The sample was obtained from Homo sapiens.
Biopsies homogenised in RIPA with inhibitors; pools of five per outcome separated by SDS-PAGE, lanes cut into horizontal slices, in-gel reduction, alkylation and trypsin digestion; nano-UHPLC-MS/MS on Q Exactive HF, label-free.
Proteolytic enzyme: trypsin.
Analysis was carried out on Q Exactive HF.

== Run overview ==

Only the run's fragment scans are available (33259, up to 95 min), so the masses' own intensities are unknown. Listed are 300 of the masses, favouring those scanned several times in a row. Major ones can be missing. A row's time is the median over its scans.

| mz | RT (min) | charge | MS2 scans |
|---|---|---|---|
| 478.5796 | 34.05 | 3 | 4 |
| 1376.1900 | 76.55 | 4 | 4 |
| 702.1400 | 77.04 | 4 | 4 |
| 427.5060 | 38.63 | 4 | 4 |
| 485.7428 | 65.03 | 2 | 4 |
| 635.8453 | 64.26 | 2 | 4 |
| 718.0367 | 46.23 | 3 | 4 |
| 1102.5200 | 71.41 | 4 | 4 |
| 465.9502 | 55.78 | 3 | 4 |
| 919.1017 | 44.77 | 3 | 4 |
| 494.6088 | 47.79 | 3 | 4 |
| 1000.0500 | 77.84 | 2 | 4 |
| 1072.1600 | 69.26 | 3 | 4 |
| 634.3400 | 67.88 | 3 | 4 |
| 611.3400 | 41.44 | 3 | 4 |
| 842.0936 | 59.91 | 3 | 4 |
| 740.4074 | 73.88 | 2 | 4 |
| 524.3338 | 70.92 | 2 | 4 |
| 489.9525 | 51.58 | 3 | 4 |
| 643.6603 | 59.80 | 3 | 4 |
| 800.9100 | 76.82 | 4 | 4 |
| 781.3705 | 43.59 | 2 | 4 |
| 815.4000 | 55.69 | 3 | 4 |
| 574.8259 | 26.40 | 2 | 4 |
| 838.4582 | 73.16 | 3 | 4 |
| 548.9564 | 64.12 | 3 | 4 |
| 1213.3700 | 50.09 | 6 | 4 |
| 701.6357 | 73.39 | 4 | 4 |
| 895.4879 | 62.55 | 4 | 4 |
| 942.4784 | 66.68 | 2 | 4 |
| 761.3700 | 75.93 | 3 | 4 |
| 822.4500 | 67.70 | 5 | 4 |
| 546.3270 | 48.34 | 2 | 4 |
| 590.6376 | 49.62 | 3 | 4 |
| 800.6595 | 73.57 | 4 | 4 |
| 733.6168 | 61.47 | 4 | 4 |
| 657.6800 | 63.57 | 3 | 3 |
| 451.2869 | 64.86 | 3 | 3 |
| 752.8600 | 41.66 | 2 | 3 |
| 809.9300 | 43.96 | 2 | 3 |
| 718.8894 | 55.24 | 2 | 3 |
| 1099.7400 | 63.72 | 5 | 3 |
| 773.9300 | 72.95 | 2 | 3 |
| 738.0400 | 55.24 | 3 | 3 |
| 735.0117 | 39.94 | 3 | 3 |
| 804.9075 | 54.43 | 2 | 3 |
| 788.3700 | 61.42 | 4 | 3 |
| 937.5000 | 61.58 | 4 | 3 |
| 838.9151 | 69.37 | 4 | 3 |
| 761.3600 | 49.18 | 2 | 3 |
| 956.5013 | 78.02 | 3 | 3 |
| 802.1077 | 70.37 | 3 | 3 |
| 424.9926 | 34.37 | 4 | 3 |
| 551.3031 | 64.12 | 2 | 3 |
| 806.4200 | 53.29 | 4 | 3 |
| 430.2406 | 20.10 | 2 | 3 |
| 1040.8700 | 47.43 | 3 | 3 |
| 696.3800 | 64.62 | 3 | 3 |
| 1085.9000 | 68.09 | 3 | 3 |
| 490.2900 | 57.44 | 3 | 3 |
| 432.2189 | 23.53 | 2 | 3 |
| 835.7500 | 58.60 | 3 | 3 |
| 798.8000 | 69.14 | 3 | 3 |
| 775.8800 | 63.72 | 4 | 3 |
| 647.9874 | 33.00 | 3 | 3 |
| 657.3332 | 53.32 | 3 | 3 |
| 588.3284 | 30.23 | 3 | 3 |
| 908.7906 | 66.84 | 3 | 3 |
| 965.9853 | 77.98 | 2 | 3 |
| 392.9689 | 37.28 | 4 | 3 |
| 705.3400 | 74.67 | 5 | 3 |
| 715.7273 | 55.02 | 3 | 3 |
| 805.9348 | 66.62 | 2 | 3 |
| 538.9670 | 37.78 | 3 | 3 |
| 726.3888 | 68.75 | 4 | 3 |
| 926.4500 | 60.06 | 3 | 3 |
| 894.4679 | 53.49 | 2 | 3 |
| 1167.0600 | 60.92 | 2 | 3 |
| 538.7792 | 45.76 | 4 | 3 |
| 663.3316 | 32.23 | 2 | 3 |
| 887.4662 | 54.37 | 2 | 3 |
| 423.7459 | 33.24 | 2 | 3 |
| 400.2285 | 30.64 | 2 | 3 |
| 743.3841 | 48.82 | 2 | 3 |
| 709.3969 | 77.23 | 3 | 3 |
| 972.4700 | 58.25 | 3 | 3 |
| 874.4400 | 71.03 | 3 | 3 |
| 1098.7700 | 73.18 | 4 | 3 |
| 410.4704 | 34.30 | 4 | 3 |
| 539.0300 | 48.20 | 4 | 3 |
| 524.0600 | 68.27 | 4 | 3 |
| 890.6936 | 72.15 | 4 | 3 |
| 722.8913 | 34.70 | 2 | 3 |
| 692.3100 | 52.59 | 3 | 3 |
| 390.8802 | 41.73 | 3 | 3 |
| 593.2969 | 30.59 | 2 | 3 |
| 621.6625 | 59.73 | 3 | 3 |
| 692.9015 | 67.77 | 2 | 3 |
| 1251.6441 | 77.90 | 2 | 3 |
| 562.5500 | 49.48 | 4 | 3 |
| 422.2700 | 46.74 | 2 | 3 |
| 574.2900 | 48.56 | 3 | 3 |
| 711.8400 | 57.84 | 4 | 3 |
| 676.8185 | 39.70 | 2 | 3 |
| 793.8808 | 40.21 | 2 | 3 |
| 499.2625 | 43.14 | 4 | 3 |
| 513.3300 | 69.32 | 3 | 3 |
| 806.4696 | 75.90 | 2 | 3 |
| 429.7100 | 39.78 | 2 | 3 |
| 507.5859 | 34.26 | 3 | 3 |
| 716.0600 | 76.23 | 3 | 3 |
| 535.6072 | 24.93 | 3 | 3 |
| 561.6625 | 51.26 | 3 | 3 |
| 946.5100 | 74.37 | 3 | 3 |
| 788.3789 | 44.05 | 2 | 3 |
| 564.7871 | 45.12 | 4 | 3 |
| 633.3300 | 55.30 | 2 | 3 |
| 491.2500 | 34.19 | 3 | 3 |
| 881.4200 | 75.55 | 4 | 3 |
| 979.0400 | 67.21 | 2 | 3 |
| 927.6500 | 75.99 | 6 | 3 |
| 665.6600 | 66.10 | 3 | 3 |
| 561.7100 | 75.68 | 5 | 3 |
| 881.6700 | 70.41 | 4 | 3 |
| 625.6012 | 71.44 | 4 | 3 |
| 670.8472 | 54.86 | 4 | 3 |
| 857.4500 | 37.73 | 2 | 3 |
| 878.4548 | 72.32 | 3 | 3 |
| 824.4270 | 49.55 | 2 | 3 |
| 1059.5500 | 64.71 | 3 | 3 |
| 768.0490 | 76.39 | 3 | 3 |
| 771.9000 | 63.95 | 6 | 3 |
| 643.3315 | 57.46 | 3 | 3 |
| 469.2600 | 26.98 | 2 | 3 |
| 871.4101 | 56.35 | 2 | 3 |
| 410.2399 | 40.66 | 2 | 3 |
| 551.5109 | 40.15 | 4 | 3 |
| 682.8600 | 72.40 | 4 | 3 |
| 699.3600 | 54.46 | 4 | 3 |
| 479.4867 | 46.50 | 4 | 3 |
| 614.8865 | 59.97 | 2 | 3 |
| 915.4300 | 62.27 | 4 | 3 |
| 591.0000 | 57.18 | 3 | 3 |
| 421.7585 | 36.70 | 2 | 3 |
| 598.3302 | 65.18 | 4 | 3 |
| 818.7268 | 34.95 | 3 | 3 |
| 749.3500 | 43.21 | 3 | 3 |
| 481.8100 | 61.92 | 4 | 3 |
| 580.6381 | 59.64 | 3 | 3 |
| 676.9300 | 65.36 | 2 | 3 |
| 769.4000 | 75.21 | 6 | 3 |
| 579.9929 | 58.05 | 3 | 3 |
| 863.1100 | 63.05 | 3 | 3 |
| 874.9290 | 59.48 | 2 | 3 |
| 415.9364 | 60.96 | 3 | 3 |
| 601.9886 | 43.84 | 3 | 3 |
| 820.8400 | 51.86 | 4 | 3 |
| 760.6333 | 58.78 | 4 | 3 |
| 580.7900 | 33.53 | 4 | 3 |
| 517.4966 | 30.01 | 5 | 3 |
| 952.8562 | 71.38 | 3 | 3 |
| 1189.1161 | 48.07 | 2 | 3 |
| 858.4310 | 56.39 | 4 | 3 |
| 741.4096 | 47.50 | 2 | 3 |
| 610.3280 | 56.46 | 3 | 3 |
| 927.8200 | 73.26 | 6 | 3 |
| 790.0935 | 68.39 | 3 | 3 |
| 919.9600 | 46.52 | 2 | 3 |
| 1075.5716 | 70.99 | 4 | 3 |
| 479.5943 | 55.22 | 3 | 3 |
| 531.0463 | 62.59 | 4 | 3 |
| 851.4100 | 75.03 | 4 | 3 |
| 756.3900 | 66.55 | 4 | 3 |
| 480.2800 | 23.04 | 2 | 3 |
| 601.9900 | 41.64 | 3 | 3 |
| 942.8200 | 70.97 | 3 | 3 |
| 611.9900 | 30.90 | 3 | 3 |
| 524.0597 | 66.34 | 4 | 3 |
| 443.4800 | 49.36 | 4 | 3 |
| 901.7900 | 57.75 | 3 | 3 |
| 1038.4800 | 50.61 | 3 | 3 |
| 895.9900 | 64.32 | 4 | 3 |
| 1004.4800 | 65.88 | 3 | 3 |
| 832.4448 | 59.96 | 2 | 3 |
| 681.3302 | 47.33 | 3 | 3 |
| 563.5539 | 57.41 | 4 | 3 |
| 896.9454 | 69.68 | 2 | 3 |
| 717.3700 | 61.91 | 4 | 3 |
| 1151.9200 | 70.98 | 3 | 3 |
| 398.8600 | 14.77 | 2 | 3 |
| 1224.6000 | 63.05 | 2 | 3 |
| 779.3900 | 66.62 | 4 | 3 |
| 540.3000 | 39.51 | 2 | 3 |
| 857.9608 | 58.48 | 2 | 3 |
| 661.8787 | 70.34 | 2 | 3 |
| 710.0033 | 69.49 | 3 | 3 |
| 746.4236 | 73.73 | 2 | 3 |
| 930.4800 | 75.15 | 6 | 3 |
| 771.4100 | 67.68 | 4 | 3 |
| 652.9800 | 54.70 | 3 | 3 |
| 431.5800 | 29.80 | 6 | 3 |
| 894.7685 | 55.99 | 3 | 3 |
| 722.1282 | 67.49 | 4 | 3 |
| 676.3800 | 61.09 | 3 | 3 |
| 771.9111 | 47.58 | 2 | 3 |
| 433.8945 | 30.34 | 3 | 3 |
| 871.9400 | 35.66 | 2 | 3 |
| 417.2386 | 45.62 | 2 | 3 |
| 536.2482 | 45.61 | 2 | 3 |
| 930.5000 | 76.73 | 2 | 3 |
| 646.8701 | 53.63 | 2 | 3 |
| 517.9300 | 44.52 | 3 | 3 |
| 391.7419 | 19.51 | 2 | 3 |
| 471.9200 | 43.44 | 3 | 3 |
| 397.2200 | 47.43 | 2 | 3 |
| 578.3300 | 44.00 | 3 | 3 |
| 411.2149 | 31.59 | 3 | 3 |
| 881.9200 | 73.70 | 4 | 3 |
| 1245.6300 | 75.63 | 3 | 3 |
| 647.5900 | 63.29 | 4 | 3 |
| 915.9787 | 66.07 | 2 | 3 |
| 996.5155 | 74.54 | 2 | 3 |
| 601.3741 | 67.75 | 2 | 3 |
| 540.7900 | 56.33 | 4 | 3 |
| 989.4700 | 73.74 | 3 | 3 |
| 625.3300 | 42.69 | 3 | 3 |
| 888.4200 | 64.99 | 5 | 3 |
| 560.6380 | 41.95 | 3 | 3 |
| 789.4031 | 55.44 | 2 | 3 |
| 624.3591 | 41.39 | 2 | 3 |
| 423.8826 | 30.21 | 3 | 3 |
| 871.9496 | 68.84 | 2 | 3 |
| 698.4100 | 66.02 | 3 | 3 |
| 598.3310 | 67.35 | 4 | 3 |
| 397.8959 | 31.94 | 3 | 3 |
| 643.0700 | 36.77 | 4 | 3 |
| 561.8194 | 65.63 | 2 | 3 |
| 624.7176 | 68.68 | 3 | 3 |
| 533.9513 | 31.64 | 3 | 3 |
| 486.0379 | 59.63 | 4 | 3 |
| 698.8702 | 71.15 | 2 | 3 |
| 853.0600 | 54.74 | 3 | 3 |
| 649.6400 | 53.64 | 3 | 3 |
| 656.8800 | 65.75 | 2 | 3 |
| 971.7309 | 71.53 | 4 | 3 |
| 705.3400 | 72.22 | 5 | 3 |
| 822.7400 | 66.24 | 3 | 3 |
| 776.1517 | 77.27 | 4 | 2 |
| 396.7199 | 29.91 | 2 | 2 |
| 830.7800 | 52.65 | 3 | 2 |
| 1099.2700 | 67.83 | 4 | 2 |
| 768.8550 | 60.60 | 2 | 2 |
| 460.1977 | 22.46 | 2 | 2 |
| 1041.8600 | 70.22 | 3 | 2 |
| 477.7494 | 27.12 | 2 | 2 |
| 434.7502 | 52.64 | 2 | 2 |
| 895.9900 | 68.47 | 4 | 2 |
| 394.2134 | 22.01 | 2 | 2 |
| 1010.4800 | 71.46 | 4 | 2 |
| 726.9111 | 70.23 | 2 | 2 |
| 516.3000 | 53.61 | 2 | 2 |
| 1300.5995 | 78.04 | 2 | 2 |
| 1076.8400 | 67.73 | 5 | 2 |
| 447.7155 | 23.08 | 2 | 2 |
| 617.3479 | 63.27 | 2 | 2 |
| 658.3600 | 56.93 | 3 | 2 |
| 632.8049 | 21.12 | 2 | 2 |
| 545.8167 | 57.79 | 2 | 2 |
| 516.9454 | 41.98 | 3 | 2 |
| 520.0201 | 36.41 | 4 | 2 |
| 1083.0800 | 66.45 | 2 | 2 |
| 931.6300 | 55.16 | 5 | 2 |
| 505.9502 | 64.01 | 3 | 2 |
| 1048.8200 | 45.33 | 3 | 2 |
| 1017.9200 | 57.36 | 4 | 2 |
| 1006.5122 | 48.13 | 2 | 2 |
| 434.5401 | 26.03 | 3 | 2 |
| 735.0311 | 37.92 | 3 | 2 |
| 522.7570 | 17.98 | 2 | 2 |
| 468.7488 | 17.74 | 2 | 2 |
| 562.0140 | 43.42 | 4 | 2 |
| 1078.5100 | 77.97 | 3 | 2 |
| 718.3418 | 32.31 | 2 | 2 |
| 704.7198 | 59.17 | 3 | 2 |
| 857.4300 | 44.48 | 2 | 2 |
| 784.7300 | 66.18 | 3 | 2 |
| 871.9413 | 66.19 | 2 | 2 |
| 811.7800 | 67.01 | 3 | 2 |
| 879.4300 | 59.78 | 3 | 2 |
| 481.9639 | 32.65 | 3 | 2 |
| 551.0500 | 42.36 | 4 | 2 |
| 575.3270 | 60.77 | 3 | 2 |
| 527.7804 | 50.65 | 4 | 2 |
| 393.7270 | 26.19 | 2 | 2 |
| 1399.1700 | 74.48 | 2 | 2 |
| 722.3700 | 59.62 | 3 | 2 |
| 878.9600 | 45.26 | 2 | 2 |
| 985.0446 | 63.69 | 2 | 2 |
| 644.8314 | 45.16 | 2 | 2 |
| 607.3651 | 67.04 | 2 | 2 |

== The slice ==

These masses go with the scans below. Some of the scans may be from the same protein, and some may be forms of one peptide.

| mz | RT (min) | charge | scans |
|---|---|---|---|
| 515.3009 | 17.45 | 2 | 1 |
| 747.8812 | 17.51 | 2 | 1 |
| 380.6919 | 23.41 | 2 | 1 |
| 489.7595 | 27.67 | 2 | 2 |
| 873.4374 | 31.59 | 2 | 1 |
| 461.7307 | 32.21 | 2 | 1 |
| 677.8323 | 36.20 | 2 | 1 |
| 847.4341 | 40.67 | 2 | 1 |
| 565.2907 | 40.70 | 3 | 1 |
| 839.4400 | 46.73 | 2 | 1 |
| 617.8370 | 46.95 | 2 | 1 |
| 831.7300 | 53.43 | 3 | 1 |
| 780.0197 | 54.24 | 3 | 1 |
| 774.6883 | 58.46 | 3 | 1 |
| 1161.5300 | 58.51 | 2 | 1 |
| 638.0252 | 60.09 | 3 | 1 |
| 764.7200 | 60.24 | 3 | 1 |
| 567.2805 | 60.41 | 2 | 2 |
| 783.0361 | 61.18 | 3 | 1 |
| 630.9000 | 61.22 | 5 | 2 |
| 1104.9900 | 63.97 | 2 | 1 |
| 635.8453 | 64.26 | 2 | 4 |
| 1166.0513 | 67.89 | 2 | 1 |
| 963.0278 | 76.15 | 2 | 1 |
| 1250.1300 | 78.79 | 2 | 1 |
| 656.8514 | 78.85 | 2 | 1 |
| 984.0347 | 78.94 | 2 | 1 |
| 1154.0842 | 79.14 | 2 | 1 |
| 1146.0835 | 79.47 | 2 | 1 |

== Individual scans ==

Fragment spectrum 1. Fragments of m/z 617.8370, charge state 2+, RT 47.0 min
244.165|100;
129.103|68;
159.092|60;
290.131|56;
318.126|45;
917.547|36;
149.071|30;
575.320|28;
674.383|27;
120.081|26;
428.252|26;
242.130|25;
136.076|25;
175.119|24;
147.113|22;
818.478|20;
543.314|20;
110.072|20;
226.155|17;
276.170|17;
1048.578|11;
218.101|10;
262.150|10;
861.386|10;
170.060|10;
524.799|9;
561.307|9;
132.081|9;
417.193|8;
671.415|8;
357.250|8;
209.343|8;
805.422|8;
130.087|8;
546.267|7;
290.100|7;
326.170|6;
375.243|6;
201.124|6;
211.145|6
Peptide candidates: {"WMVFKGEIPK": "99%"}
Explained peaks: 120.081: immonium F, 129.103: y1-H2O, 130.087: y1-NH3, 147.113: y1, 159.092: immonium W, 211.145: int IP, 226.155: y2-H2O, 244.165: y2, 276.170: int FK, 290.131: a2, 318.126: b2, 357.250: y3, 375.243: int VFK, 417.193: b3, 428.252: int KGEI, 524.799: y9²⁺, 543.314: y5, 671.415: y6, 818.478: y7, 861.386: b7-NH3, 917.547: y8, 1048.578: y9

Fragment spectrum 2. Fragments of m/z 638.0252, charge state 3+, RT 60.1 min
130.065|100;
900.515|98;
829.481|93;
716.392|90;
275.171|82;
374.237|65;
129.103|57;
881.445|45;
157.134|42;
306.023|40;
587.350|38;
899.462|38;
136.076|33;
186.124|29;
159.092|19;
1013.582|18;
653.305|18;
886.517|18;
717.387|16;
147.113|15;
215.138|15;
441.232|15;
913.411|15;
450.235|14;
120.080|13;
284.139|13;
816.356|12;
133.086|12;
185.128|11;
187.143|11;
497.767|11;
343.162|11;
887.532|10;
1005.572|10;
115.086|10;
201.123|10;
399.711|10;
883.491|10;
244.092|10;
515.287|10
Peptide candidates: {"LGKSEPWTLALENVVGAK": "99%"}
Explained peaks: 129.103: y1-H2O, 147.113: y1, 157.134: int LA-CO, 159.092: immonium W, 185.128: int LA, 186.124: int GK, 187.143: int TL-CO, 201.123: y2-NH3, 215.138: int TL, 244.092: int EN, 275.171: y3, 284.139: int PW, 343.162: int ENV, 374.237: y4, 399.711: b7²⁺, 441.232: b8-H2O²⁺, 450.235: b8²⁺, 497.767: b9-H2O²⁺, 515.287: b5, 587.350: y6, 716.392: y7, 829.481: y8, 881.445: b8-H2O, 899.462: b8, 900.515: y9

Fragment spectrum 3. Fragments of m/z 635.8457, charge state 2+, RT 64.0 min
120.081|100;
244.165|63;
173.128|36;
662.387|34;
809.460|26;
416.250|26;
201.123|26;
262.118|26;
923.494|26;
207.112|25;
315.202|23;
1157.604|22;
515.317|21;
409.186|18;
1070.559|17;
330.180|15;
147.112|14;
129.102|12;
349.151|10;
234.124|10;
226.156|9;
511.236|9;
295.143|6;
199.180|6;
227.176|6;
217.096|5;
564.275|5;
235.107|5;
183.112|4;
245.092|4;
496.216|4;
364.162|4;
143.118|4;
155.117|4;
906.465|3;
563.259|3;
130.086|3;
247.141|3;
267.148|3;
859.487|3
Peptide candidates: {"ISFNFFVTAPK": "99%"}
Explained peaks: 120.081: immonium F, 129.102: y1-H2O, 130.086: y1-NH3, 147.112: y1, 173.128: a2, 183.112: b2-H2O, 201.123: b2, 207.112: int SF-CO, 217.096: int SF-H2O, 226.156: y2-H2O, 234.124: int FN-CO, 235.107: int SF, 244.165: y2, 247.141: int FV, 262.118: int FN, 267.148: int FF-CO, 295.143: int FF, 315.202: y3, 330.180: b3-H2O, 349.151: int SFN, 409.186: int FNF, 416.250: y4, 496.216: int SFNF, 515.317: y5, 662.387: y6, 809.460: y7, 906.465: y8-NH3, 923.494: y8, 1070.559: y9, 1157.604: y10

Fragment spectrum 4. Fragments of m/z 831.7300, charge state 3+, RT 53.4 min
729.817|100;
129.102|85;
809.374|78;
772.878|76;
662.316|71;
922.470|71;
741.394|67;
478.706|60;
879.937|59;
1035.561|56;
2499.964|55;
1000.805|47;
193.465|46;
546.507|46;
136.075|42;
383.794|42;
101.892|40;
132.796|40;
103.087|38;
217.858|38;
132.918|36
Peptide candidates: {"KRYDQDLC[Carbamidomethyl]YTDILFTEQER": "60%"}
Explained peaks: 136.075: immonium Y, 662.316: y5, 729.817: b11²⁺, 809.374: y6, 922.470: y7, 1035.561: y8

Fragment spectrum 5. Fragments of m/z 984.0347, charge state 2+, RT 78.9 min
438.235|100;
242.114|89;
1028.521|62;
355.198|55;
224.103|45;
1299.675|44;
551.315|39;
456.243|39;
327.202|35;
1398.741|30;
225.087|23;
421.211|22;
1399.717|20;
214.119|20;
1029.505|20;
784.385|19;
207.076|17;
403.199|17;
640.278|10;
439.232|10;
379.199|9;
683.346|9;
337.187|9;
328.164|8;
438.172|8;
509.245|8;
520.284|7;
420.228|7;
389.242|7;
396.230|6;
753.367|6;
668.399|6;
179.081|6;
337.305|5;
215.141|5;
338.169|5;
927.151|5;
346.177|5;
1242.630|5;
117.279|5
Peptide candidates: {"[Acetyl]-QALTIVGTLPFTYMLEK": "85%"}
Explained peaks: 214.119: a2, 215.141: int LT, 224.103: b2-H2O, 225.087: b2-NH3, 242.114: b2, 327.202: a3, 337.187: b3-H2O, 338.169: b3-NH3, 346.177: int PFT, 355.198: b3, 389.242: y3, 438.235: b4-H2O, 456.243: b4, 509.245: int PFTY, 520.284: y4, 551.315: b5-H2O, 640.278: int PFTYM, 668.399: b6, 683.346: y5, 753.367: int PFTYML, 784.385: y6, 1028.521: y8, 1242.630: y10, 1299.675: y11, 1398.741: y12

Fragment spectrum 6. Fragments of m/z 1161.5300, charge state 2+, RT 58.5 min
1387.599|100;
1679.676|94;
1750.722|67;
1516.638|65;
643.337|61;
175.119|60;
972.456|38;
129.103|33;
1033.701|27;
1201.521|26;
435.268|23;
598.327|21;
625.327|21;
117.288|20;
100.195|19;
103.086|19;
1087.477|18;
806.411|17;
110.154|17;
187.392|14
Peptide candidates: {"SALGDKAYEWNDNEMYLFR": "99%"}
Explained peaks: 175.119: y1, 435.268: y3, 598.327: y4, 625.327: b7-H2O, 643.337: b7, 972.456: y7, 1087.477: y8, 1201.521: y9, 1387.599: y10, 1516.638: y11, 1750.722: y13

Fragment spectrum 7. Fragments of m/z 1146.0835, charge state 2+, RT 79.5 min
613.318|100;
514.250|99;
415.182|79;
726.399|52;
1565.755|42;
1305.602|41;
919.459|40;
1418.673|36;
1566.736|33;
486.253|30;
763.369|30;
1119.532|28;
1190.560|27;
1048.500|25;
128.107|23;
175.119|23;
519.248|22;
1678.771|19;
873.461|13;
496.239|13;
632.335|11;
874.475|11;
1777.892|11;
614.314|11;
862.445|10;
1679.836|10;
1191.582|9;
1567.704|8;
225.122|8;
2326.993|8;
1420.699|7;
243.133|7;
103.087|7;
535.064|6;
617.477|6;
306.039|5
Peptide candidates: {"[Acetyl]-ISDGVVLFIDAAEGVMLNTER": "90%"}
Explained peaks: 128.107: a1, 175.119: y1, 225.122: b2-H2O, 243.133: b2, 415.182: b4, 486.253: a5, 496.239: b5-H2O, 514.250: b5, 519.248: y4, 613.318: b6, 614.314: y5-H2O, 632.335: y5, 726.399: b7, 763.369: y6, 862.445: y7, 873.461: b8, 919.459: y8, 1048.500: y9, 1119.532: y10, 1190.560: y11, 1305.602: y12, 1418.673: y13, 1565.755: y14, 1777.892: y16

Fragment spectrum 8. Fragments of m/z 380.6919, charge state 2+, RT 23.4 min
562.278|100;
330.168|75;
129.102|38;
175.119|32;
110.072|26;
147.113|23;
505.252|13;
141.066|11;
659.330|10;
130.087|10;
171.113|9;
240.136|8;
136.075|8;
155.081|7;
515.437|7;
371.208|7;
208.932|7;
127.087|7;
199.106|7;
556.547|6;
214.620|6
Peptide candidates: {"TPGGLC[Carbamidomethyl]R": "98%"}
Explained peaks: 127.087: int PG-CO, 155.081: int PG, 171.113: a2, 175.119: y1, 199.106: b2, 330.168: y6²⁺, 505.252: y4, 562.278: y5, 659.330: y6

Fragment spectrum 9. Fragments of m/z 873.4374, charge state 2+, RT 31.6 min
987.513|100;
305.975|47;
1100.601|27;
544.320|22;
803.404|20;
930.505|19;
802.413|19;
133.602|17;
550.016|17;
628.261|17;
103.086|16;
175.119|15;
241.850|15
Peptide candidates: {"LSDDNTIGKEEIQQR": "90%"}
Explained peaks: 175.119: y1, 544.320: y4, 628.261: b6-H2O, 802.413: y6, 930.505: y7, 987.513: y8, 1100.601: y9

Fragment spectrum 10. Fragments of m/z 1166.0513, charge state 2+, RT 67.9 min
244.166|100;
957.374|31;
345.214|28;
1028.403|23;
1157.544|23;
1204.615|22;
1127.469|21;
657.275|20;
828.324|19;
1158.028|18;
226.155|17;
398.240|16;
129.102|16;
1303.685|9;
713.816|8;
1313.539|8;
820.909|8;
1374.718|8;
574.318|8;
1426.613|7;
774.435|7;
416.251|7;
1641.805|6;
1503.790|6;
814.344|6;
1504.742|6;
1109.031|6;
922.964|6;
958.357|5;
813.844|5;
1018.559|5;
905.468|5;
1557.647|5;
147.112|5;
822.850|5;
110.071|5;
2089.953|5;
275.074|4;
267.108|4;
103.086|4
Peptide candidates: {"N[Deamidated]GANEGFHEAVGEIMSLSAATPK": "70%", "NGAN[Deamidated]EGFHEAVGEIMSLSAATPK": "20%"}
The peaks do not settle the modification site.
Explained peaks (best match): 110.071: immonium H, 129.102: y1-H2O, 147.112: y1, 226.155: y2-H2O, 244.166: y2, 267.108: int HE, 345.214: y3, 398.240: y4-H2O, 416.251: y4, 574.318: y6, 657.275: b13²⁺, 713.816: b14²⁺, 774.435: y8, 813.844: b16-H2O²⁺, 814.344: b16-NH3²⁺, 820.909: y16²⁺, 822.850: b16²⁺, 828.324: b8, 905.468: y9, 922.964: y18²⁺, 957.374: b9, 1018.559: y10, 1028.403: b10, 1127.469: b11, 1157.544: precursor-NH3²⁺, 1204.615: y12, 1303.685: y13, 1313.539: b13, 1374.718: y14, 1426.613: b14, 1503.790: y15, 1557.647: b15

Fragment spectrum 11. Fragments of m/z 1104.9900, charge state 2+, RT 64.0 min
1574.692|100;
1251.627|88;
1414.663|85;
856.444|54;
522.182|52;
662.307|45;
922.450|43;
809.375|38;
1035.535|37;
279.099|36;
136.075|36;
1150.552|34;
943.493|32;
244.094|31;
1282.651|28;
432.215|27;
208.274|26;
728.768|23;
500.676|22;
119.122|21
Peptide candidates: {"YDQDLC[Carbamidomethyl]YTDILFTEQER": "99%"}
Explained peaks: 136.075: immonium Y, 279.099: b2, 432.215: y3, 522.182: b4, 662.307: y5, 809.375: y6, 922.450: y7, 1035.535: y8, 1150.552: y9, 1251.627: y10, 1414.663: y11, 1574.692: y12

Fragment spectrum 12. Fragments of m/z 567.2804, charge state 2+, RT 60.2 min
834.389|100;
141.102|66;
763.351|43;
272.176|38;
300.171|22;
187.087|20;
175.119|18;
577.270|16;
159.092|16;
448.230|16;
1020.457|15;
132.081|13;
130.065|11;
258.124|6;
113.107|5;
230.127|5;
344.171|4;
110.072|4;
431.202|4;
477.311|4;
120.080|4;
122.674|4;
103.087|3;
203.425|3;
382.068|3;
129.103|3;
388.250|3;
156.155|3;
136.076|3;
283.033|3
Peptide candidates: {"LWAWESWR": "99%"}
Explained peaks: 159.092: immonium W, 175.119: y1, 230.127: int WA-CO, 258.124: int WA, 272.176: a2, 300.171: b2, 344.171: y2-NH3, 431.202: y3-NH3, 448.230: y3, 577.270: y4, 763.351: y5, 834.389: y6

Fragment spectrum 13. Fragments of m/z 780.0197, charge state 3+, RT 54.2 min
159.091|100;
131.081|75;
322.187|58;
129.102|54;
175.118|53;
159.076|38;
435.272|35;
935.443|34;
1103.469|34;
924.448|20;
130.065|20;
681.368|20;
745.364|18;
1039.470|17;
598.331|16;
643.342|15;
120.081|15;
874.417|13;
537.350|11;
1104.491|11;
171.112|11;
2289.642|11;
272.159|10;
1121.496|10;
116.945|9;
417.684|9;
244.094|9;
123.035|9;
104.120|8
Compared with scan 6, the neutral mass is about 15.99 Da heavier. The peaks in common include that scan's b7, y1, y3 and y4. Shifted by that mass: scan 6's y8 to 1103.469.
Peptide candidates: {"SALGDKAYEWNDNEM[Oxidation]YLFR": "99%"}
Explained peaks: 120.081: immonium F, 131.081: a2, 159.076: b2, 159.091: immonium W, 171.112: int LG, 175.118: y1, 244.094: int NE, 272.159: b3, 322.187: y2, 435.272: y3, 598.331: y4, 643.342: b7, 681.368: y5-CH4SO, 745.364: y5, 874.417: y6, 924.448: y7-CH4SO, 935.443: b9, 1103.469: y8, 1104.491: b10-NH3

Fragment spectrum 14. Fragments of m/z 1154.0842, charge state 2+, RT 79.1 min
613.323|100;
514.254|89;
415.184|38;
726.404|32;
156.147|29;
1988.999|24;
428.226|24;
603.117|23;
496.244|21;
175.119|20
Peptide candidates: {"[Acetyl]-ISDGVVLFIDAAEGVM[Oxidation]LNTER": "40%"}
Explained peaks: 175.119: y1, 415.184: b4, 496.244: b5-H2O, 514.254: b5, 613.323: b6, 726.404: b7

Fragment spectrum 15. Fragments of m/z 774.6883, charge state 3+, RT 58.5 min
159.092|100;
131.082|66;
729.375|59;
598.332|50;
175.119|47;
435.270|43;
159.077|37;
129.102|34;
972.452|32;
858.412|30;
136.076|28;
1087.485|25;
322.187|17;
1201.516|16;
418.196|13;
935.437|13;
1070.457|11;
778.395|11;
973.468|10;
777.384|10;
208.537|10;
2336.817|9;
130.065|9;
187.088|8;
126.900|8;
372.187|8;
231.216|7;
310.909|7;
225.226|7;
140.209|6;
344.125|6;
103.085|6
The same neutral mass as scan 6, at another charge and at about the same time. Shared peaks include that scan's y1, y3, y4, y7, y8 and y9.
Peptide candidates: {"SALGDKAYEWNDNEMYLFR": "99%"}
Explained peaks: 131.082: a2, 136.076: immonium Y, 159.077: b2, 159.092: immonium W, 175.119: y1, 322.187: y2, 372.187: int GDKA, 435.270: y3, 598.332: y4, 729.375: y5, 858.412: y6, 935.437: b9, 972.452: y7, 1070.457: y8-NH3, 1087.485: y8, 1201.516: y9

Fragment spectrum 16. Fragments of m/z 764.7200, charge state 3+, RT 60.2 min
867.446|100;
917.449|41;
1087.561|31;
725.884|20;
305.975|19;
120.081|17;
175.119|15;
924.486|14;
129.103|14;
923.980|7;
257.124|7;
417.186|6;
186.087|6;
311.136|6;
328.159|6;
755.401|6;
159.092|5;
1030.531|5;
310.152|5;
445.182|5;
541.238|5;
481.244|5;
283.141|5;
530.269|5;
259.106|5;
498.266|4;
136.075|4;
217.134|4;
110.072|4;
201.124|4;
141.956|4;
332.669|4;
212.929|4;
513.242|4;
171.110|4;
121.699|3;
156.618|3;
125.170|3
Peptide candidates: {"GSNWIPADSFQDRVTSELLR picked at isotope +1": "90%"}
Explained peaks: 120.081: immonium F, 159.092: immonium W, 175.119: y1, 201.124: int VT, 259.106: b3, 417.186: a4, 445.182: b4, 541.238: b5-NH3, 725.884: y12²⁺, 867.446: y15²⁺, 923.980: y16²⁺, 924.486: y16²⁺ 13C

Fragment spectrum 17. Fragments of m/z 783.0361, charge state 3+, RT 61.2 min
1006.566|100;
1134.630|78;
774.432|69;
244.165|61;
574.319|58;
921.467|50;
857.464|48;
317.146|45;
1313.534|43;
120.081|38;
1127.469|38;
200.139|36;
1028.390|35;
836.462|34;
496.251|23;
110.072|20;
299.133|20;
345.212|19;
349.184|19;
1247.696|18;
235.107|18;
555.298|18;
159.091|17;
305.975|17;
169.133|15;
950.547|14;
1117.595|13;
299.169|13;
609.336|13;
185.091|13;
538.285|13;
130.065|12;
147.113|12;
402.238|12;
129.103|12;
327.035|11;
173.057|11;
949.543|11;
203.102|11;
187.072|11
Peptide candidates: {"N[Deamidated]GANEGFHEAVGEIM[Oxidation]SLSAATPK": "85%"}
Explained peaks: 110.072: immonium H, 120.081: immonium F, 129.103: y1-H2O, 147.113: y1, 173.057: b2, 187.072: int EG, 244.165: y2, 345.212: y3, 574.319: y6, 774.432: y8, 857.464: y9-CH4SO, 921.467: y9, 1028.390: b10, 1127.469: b11, 1313.534: b13

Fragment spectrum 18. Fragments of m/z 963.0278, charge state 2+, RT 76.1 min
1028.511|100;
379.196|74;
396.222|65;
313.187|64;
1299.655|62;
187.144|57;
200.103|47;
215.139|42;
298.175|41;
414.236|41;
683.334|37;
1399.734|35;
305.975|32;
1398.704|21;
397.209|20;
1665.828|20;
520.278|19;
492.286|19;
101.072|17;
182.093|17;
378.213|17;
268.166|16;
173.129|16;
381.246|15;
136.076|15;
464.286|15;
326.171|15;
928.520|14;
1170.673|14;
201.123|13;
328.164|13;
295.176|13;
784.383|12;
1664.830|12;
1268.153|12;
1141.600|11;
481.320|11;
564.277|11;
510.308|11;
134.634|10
Compared with scan 5, the neutral mass is about 42.01 Da lighter. Shared peaks include that scan's y4, y5, y6, y8 and y11. Moved by the same mass: scan 5's b2 to 200.103, b3 to 313.187, b4 to 414.236.
Peptide candidates: {"QALTIVGTLPFTYMLEK": "99%"}
Explained peaks: 101.072: a1, 136.076: immonium Y, 182.093: b2-H2O, 187.144: int LT-CO, 200.103: b2, 215.139: int LT, 295.176: b3-H2O, 313.187: b3, 396.222: b4-H2O, 397.209: b4-NH3, 414.236: b4, 520.278: y4, 683.334: y5, 784.383: y6, 1028.511: y8, 1141.600: y9, 1299.655: y11

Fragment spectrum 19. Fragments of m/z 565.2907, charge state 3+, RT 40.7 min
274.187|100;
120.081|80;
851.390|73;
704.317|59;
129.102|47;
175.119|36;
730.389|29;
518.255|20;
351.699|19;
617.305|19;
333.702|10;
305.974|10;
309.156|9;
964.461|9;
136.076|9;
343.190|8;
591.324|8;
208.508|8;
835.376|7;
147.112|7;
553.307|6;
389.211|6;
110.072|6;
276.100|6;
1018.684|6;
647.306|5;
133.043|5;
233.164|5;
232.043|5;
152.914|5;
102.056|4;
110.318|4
Peptide candidates: {"VKNQM[Oxidation]ILFGEEDVR": "99%"}
Explained peaks: 102.056: immonium E, 120.081: immonium F, 175.119: y1, 274.187: y2, 276.100: int QM[Oxidation], 309.156: b5²⁺, 389.211: y3, 518.255: y4, 553.307: b5-CH4SO, 617.305: b5, 647.306: y5, 704.317: y6, 730.389: b6, 851.390: y7, 964.461: y8

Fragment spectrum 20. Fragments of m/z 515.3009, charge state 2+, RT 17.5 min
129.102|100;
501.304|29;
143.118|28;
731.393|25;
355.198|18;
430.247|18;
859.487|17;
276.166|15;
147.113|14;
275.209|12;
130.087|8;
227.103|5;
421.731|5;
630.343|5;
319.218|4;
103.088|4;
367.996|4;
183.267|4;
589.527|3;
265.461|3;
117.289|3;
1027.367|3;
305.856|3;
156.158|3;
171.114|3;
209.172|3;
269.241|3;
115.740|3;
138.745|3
Peptide candidates: {"AVKTEPEKK": "99%"}
Explained peaks: 129.102: y1-H2O, 130.087: y1-NH3, 143.118: a2, 147.113: y1, 171.114: b2, 227.103: int EP, 275.209: y2, 355.198: int PEK, 421.731: y7-NH3²⁺, 430.247: y7²⁺, 501.304: y4, 630.343: y5, 731.393: y6, 859.487: y7

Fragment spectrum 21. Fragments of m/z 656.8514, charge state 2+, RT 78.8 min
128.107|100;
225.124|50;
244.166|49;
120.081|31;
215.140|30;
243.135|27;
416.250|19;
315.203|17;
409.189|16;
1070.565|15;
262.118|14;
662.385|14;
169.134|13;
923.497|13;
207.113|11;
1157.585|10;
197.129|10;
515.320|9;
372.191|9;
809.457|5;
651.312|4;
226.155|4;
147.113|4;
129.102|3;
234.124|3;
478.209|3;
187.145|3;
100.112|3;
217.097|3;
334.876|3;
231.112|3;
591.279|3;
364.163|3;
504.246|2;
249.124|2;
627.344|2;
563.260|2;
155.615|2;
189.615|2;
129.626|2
Compared with scan 3, the neutral mass is about 42.01 Da heavier. Recurring here: that scan's y3, y4, y5, y6, y7, y8, y9 and y10. Shifted by that mass: that scan's b2 to 243.135.
Peptide candidates: {"[Acetyl]-ISFNFFVTAPK": "90%"}
Explained peaks: 120.081: immonium F, 128.107: a1, 129.102: y1-H2O, 147.113: y1, 215.140: a2, 225.124: b2-H2O, 226.155: y2-H2O, 234.124: int FN-CO, 243.135: b2, 244.166: y2, 262.118: int FN, 315.203: y3, 372.191: b3-H2O, 409.189: int FNF, 416.250: y4, 504.246: b4, 515.320: y5, 651.312: b5, 662.385: y6, 809.457: y7, 923.497: y8, 1070.565: y9, 1157.585: y10

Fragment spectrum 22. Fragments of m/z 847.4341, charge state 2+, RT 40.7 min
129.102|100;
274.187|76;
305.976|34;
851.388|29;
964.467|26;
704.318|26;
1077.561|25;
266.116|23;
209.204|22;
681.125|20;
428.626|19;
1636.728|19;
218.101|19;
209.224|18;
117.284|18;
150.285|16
The same neutral mass as scan 19, at another charge and at about the same time. Recurring here: scan 19's y2, y6, y7 and y8.
Peptide candidates: {"VKNQM[Oxidation]ILFGEEDVR": "85%"}
Explained peaks: 274.187: y2, 704.318: y6, 851.388: y7, 964.467: y8, 1077.561: y9

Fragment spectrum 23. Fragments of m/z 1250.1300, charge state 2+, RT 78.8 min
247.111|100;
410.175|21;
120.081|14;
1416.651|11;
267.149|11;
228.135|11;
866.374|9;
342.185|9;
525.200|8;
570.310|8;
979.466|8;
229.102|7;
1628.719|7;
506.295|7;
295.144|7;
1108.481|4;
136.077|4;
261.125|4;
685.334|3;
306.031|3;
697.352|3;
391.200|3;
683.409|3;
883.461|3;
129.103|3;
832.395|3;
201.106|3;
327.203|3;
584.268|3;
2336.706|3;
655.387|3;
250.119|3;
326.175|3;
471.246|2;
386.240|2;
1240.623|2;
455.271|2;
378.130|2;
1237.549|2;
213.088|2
Peptide candidates: {"FFDDPMLLELAKQDVVLNYPM picked at isotope +1": "85%"}
Explained peaks: 120.081: immonium F, 136.077: immonium Y, 213.088: int DP, 228.135: int LN, 229.102: y2-H2O, 247.111: y2, 261.125: int YP, 267.149: a2, 295.144: b2, 327.203: int VLN, 342.185: int PML, 378.130: int FDD, 391.200: int LNY, 410.175: b3, 455.271: int PMLL, 525.200: b4, 832.395: b14²⁺, 866.374: b7, 979.466: b8, 1108.481: b9, 1240.623: precursor-H2O²⁺

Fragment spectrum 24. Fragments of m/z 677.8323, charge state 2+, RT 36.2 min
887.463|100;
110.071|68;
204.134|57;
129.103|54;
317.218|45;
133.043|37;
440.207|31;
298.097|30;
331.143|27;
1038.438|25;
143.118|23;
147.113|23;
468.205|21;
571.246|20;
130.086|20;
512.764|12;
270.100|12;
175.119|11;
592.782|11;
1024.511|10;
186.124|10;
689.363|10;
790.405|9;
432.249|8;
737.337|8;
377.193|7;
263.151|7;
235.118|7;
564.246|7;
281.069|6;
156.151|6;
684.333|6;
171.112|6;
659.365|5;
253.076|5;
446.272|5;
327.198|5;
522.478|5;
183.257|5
Peptide candidates: {"AVC[Carbamidomethyl]HPTAWDLGK": "99%"}
Explained peaks: 110.071: immonium H, 129.103: y1-H2O, 130.086: y1-NH3, 133.043: immonium C(cam), 143.118: a2, 147.113: y1, 171.112: b2, 186.124: y2-H2O, 204.134: y2, 235.118: int HP, 270.100: int C[Carbamidomethyl]H-CO, 298.097: int C[Carbamidomethyl]H, 317.218: y3, 331.143: b3, 432.249: y4, 440.207: a4, 468.205: b4, 512.764: y9²⁺, 571.246: int PTAWD, 592.782: y10²⁺, 684.333: int PTAWDL, 689.363: y6, 737.337: b7, 790.405: y7, 887.463: y8, 1024.511: y9, 1038.438: b9

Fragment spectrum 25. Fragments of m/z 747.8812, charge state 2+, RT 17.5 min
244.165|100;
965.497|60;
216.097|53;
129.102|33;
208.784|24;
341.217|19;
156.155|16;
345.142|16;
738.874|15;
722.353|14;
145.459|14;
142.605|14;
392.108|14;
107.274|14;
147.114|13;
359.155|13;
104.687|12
Peptide candidates: {"SQEGKPKEHTEPK": "90%"}
Explained peaks: 129.102: y1-H2O, 147.114: y1, 216.097: b2, 244.165: y2, 345.142: b3, 722.353: y6-H2O, 738.874: precursor-H2O²⁺, 965.497: y8

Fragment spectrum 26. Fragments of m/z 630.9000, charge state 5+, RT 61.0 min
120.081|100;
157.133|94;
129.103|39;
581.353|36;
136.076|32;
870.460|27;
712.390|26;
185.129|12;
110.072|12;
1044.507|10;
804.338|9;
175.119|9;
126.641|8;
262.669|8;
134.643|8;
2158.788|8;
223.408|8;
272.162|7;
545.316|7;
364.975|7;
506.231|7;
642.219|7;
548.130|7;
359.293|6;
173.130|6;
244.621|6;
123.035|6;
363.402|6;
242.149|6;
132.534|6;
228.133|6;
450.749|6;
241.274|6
Peptide candidates: no reliable match

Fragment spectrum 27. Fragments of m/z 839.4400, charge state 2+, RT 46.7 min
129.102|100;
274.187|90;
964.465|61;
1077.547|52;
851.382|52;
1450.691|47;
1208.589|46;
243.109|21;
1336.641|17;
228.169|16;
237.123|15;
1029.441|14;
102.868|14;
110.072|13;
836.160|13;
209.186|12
Against scan 19, this peptide measures about 15.98 Da lighter. Shared peaks include that scan's y2, y7 and y8.
Peptide candidates: {"VKNQMILFGEEDVR": "90%"}
Explained peaks: 228.169: b2, 243.109: int NQ, 274.187: y2, 851.382: y7, 964.465: y8, 1077.547: y9, 1208.589: y10, 1336.641: y11, 1450.691: y12

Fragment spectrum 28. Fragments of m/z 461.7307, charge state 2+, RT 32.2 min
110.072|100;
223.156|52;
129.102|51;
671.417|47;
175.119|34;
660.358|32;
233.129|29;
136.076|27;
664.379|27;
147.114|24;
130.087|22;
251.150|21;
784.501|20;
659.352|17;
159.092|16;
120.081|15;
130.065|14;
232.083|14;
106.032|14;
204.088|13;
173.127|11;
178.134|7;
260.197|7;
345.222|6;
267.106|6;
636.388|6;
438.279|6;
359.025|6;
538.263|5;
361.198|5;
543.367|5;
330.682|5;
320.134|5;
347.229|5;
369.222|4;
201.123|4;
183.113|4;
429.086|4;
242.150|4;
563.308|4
Peptide candidates: {"DFPESSLK": "90%"}
Explained peaks: 120.081: immonium F, 129.102: y1-H2O, 130.087: y1-NH3, 147.114: y1, 260.197: y2, 330.682: y6²⁺, 347.229: y3, 563.308: y5, 660.358: y6

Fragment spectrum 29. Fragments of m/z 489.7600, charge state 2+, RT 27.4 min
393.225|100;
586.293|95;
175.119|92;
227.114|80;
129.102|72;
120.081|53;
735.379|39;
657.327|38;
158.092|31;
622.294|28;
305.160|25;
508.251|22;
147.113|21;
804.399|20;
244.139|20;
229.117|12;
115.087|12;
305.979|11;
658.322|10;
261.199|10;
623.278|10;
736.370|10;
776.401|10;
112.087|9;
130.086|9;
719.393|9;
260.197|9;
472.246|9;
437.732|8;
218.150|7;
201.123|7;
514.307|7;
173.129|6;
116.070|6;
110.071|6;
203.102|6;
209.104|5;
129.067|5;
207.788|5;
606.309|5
Peptide candidates: {"SRINDAFR": "99%"}
Explained peaks: 112.087: immonium R-NH3, 120.081: immonium F, 158.092: y1-NH3, 175.119: y1, 227.114: b2-NH3, 244.139: b2, 305.160: y2-NH3, 393.225: y3, 437.732: y7-NH3²⁺, 508.251: y4, 586.293: b5, 622.294: y5, 657.327: b6, 735.379: y6, 776.401: a7, 804.399: b7

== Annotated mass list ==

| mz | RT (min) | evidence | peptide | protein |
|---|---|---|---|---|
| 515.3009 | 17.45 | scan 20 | AVKTEPEKK | CAST |
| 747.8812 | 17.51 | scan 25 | SQEGKPKEHTEPK | CAST |
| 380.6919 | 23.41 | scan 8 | TPGGLC[Carbamidomethyl]R | LEMD3 |
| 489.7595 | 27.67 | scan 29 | SRINDAFR | ACE2 |
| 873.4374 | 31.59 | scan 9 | LSDDNTIGKEEIQQR | SPTAN1 |
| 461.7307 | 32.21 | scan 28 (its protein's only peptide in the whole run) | DFPESSLK | FGFBP1 (rests on one peptide) |
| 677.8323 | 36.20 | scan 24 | AVC[Carbamidomethyl]HPTAWDLGK | ACE2 |
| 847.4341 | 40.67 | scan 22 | VKNQM[Oxidation]ILFGEEDVR | ACE2 |
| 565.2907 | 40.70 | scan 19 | VKNQM[Oxidation]ILFGEEDVR | ACE2 |
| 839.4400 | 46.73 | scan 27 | VKNQMILFGEEDVR | ACE2 |
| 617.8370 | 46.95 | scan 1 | WMVFKGEIPK | ACE2 |
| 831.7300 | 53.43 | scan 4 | KRYDQDLC[Carbamidomethyl]YTDILFTEQER (uncertain) | EFTUD2, if the peptide is right |
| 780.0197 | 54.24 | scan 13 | SALGDKAYEWNDNEM[Oxidation]YLFR | ACE2 |
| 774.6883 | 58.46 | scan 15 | SALGDKAYEWNDNEMYLFR | ACE2 |
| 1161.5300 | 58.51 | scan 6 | SALGDKAYEWNDNEMYLFR | ACE2 |
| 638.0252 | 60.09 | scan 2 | LGKSEPWTLALENVVGAK | ACE2 |
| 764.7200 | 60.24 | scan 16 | GSNWIPADSFQDRVTSELLR picked at isotope +1 | MANBA |
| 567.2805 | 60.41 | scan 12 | LWAWESWR | ACE2 |
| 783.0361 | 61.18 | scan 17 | N[Deamidated]GANEGFHEAVGEIM[Oxidation]SLSAATPK | ACE2 |
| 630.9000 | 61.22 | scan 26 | not assigned | - |
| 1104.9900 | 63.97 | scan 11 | YDQDLC[Carbamidomethyl]YTDILFTEQER | EFTUD2 |
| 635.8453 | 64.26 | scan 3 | ISFNFFVTAPK | ACE2 |
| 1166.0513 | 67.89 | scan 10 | N[Deamidated]GANEGFHEAVGEIMSLSAATPK (site uncertain) | ACE2 |
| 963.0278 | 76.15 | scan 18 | QALTIVGTLPFTYMLEK | ACE2 |
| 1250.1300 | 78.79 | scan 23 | FFDDPMLLELAKQDVVLNYPM picked at isotope +1 | EFTUD2 |
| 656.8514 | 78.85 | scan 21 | [Acetyl]-ISFNFFVTAPK | ACE2 |
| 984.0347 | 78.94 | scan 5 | [Acetyl]-QALTIVGTLPFTYMLEK | ACE2 |
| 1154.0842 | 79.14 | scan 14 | [Acetyl]-ISDGVVLFIDAAEGVM[Oxidation]LNTER (only a guess) | EFTUD2, if the peptide is right |
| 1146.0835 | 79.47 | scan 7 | [Acetyl]-ISDGVVLFIDAAEGVMLNTER | EFTUD2 |

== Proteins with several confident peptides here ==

- Scans 1, 2, 3, 5, 6, 10, 12, 13, 15, 17, 18, 19, 21, 22, 24, 27 and 29: 10 peptides of Angiotensin-converting enzyme 2 (ACE2, Q9BYF1). These scans cover residues 162-169, 342-353, 394-416, 442-458, 461-470, 560-577, 626-644, 658-671, 679-689 and 709-716 of its 805 residues.
- Scans 7, 11 and 23: 3 peptides of 116 kDa U5 small nuclear ribonucleoprotein component (EFTUD2, Q15029). These scans cover residues 161-177, 221-241 and 952-972 of its 972 residues. Scans 4 and 14 may belong here too.
- Scans 20 and 25: 2 peptides of Calpastatin (CAST, P20810). These scans cover residues 30-38 and 52-64 of its 708 residues.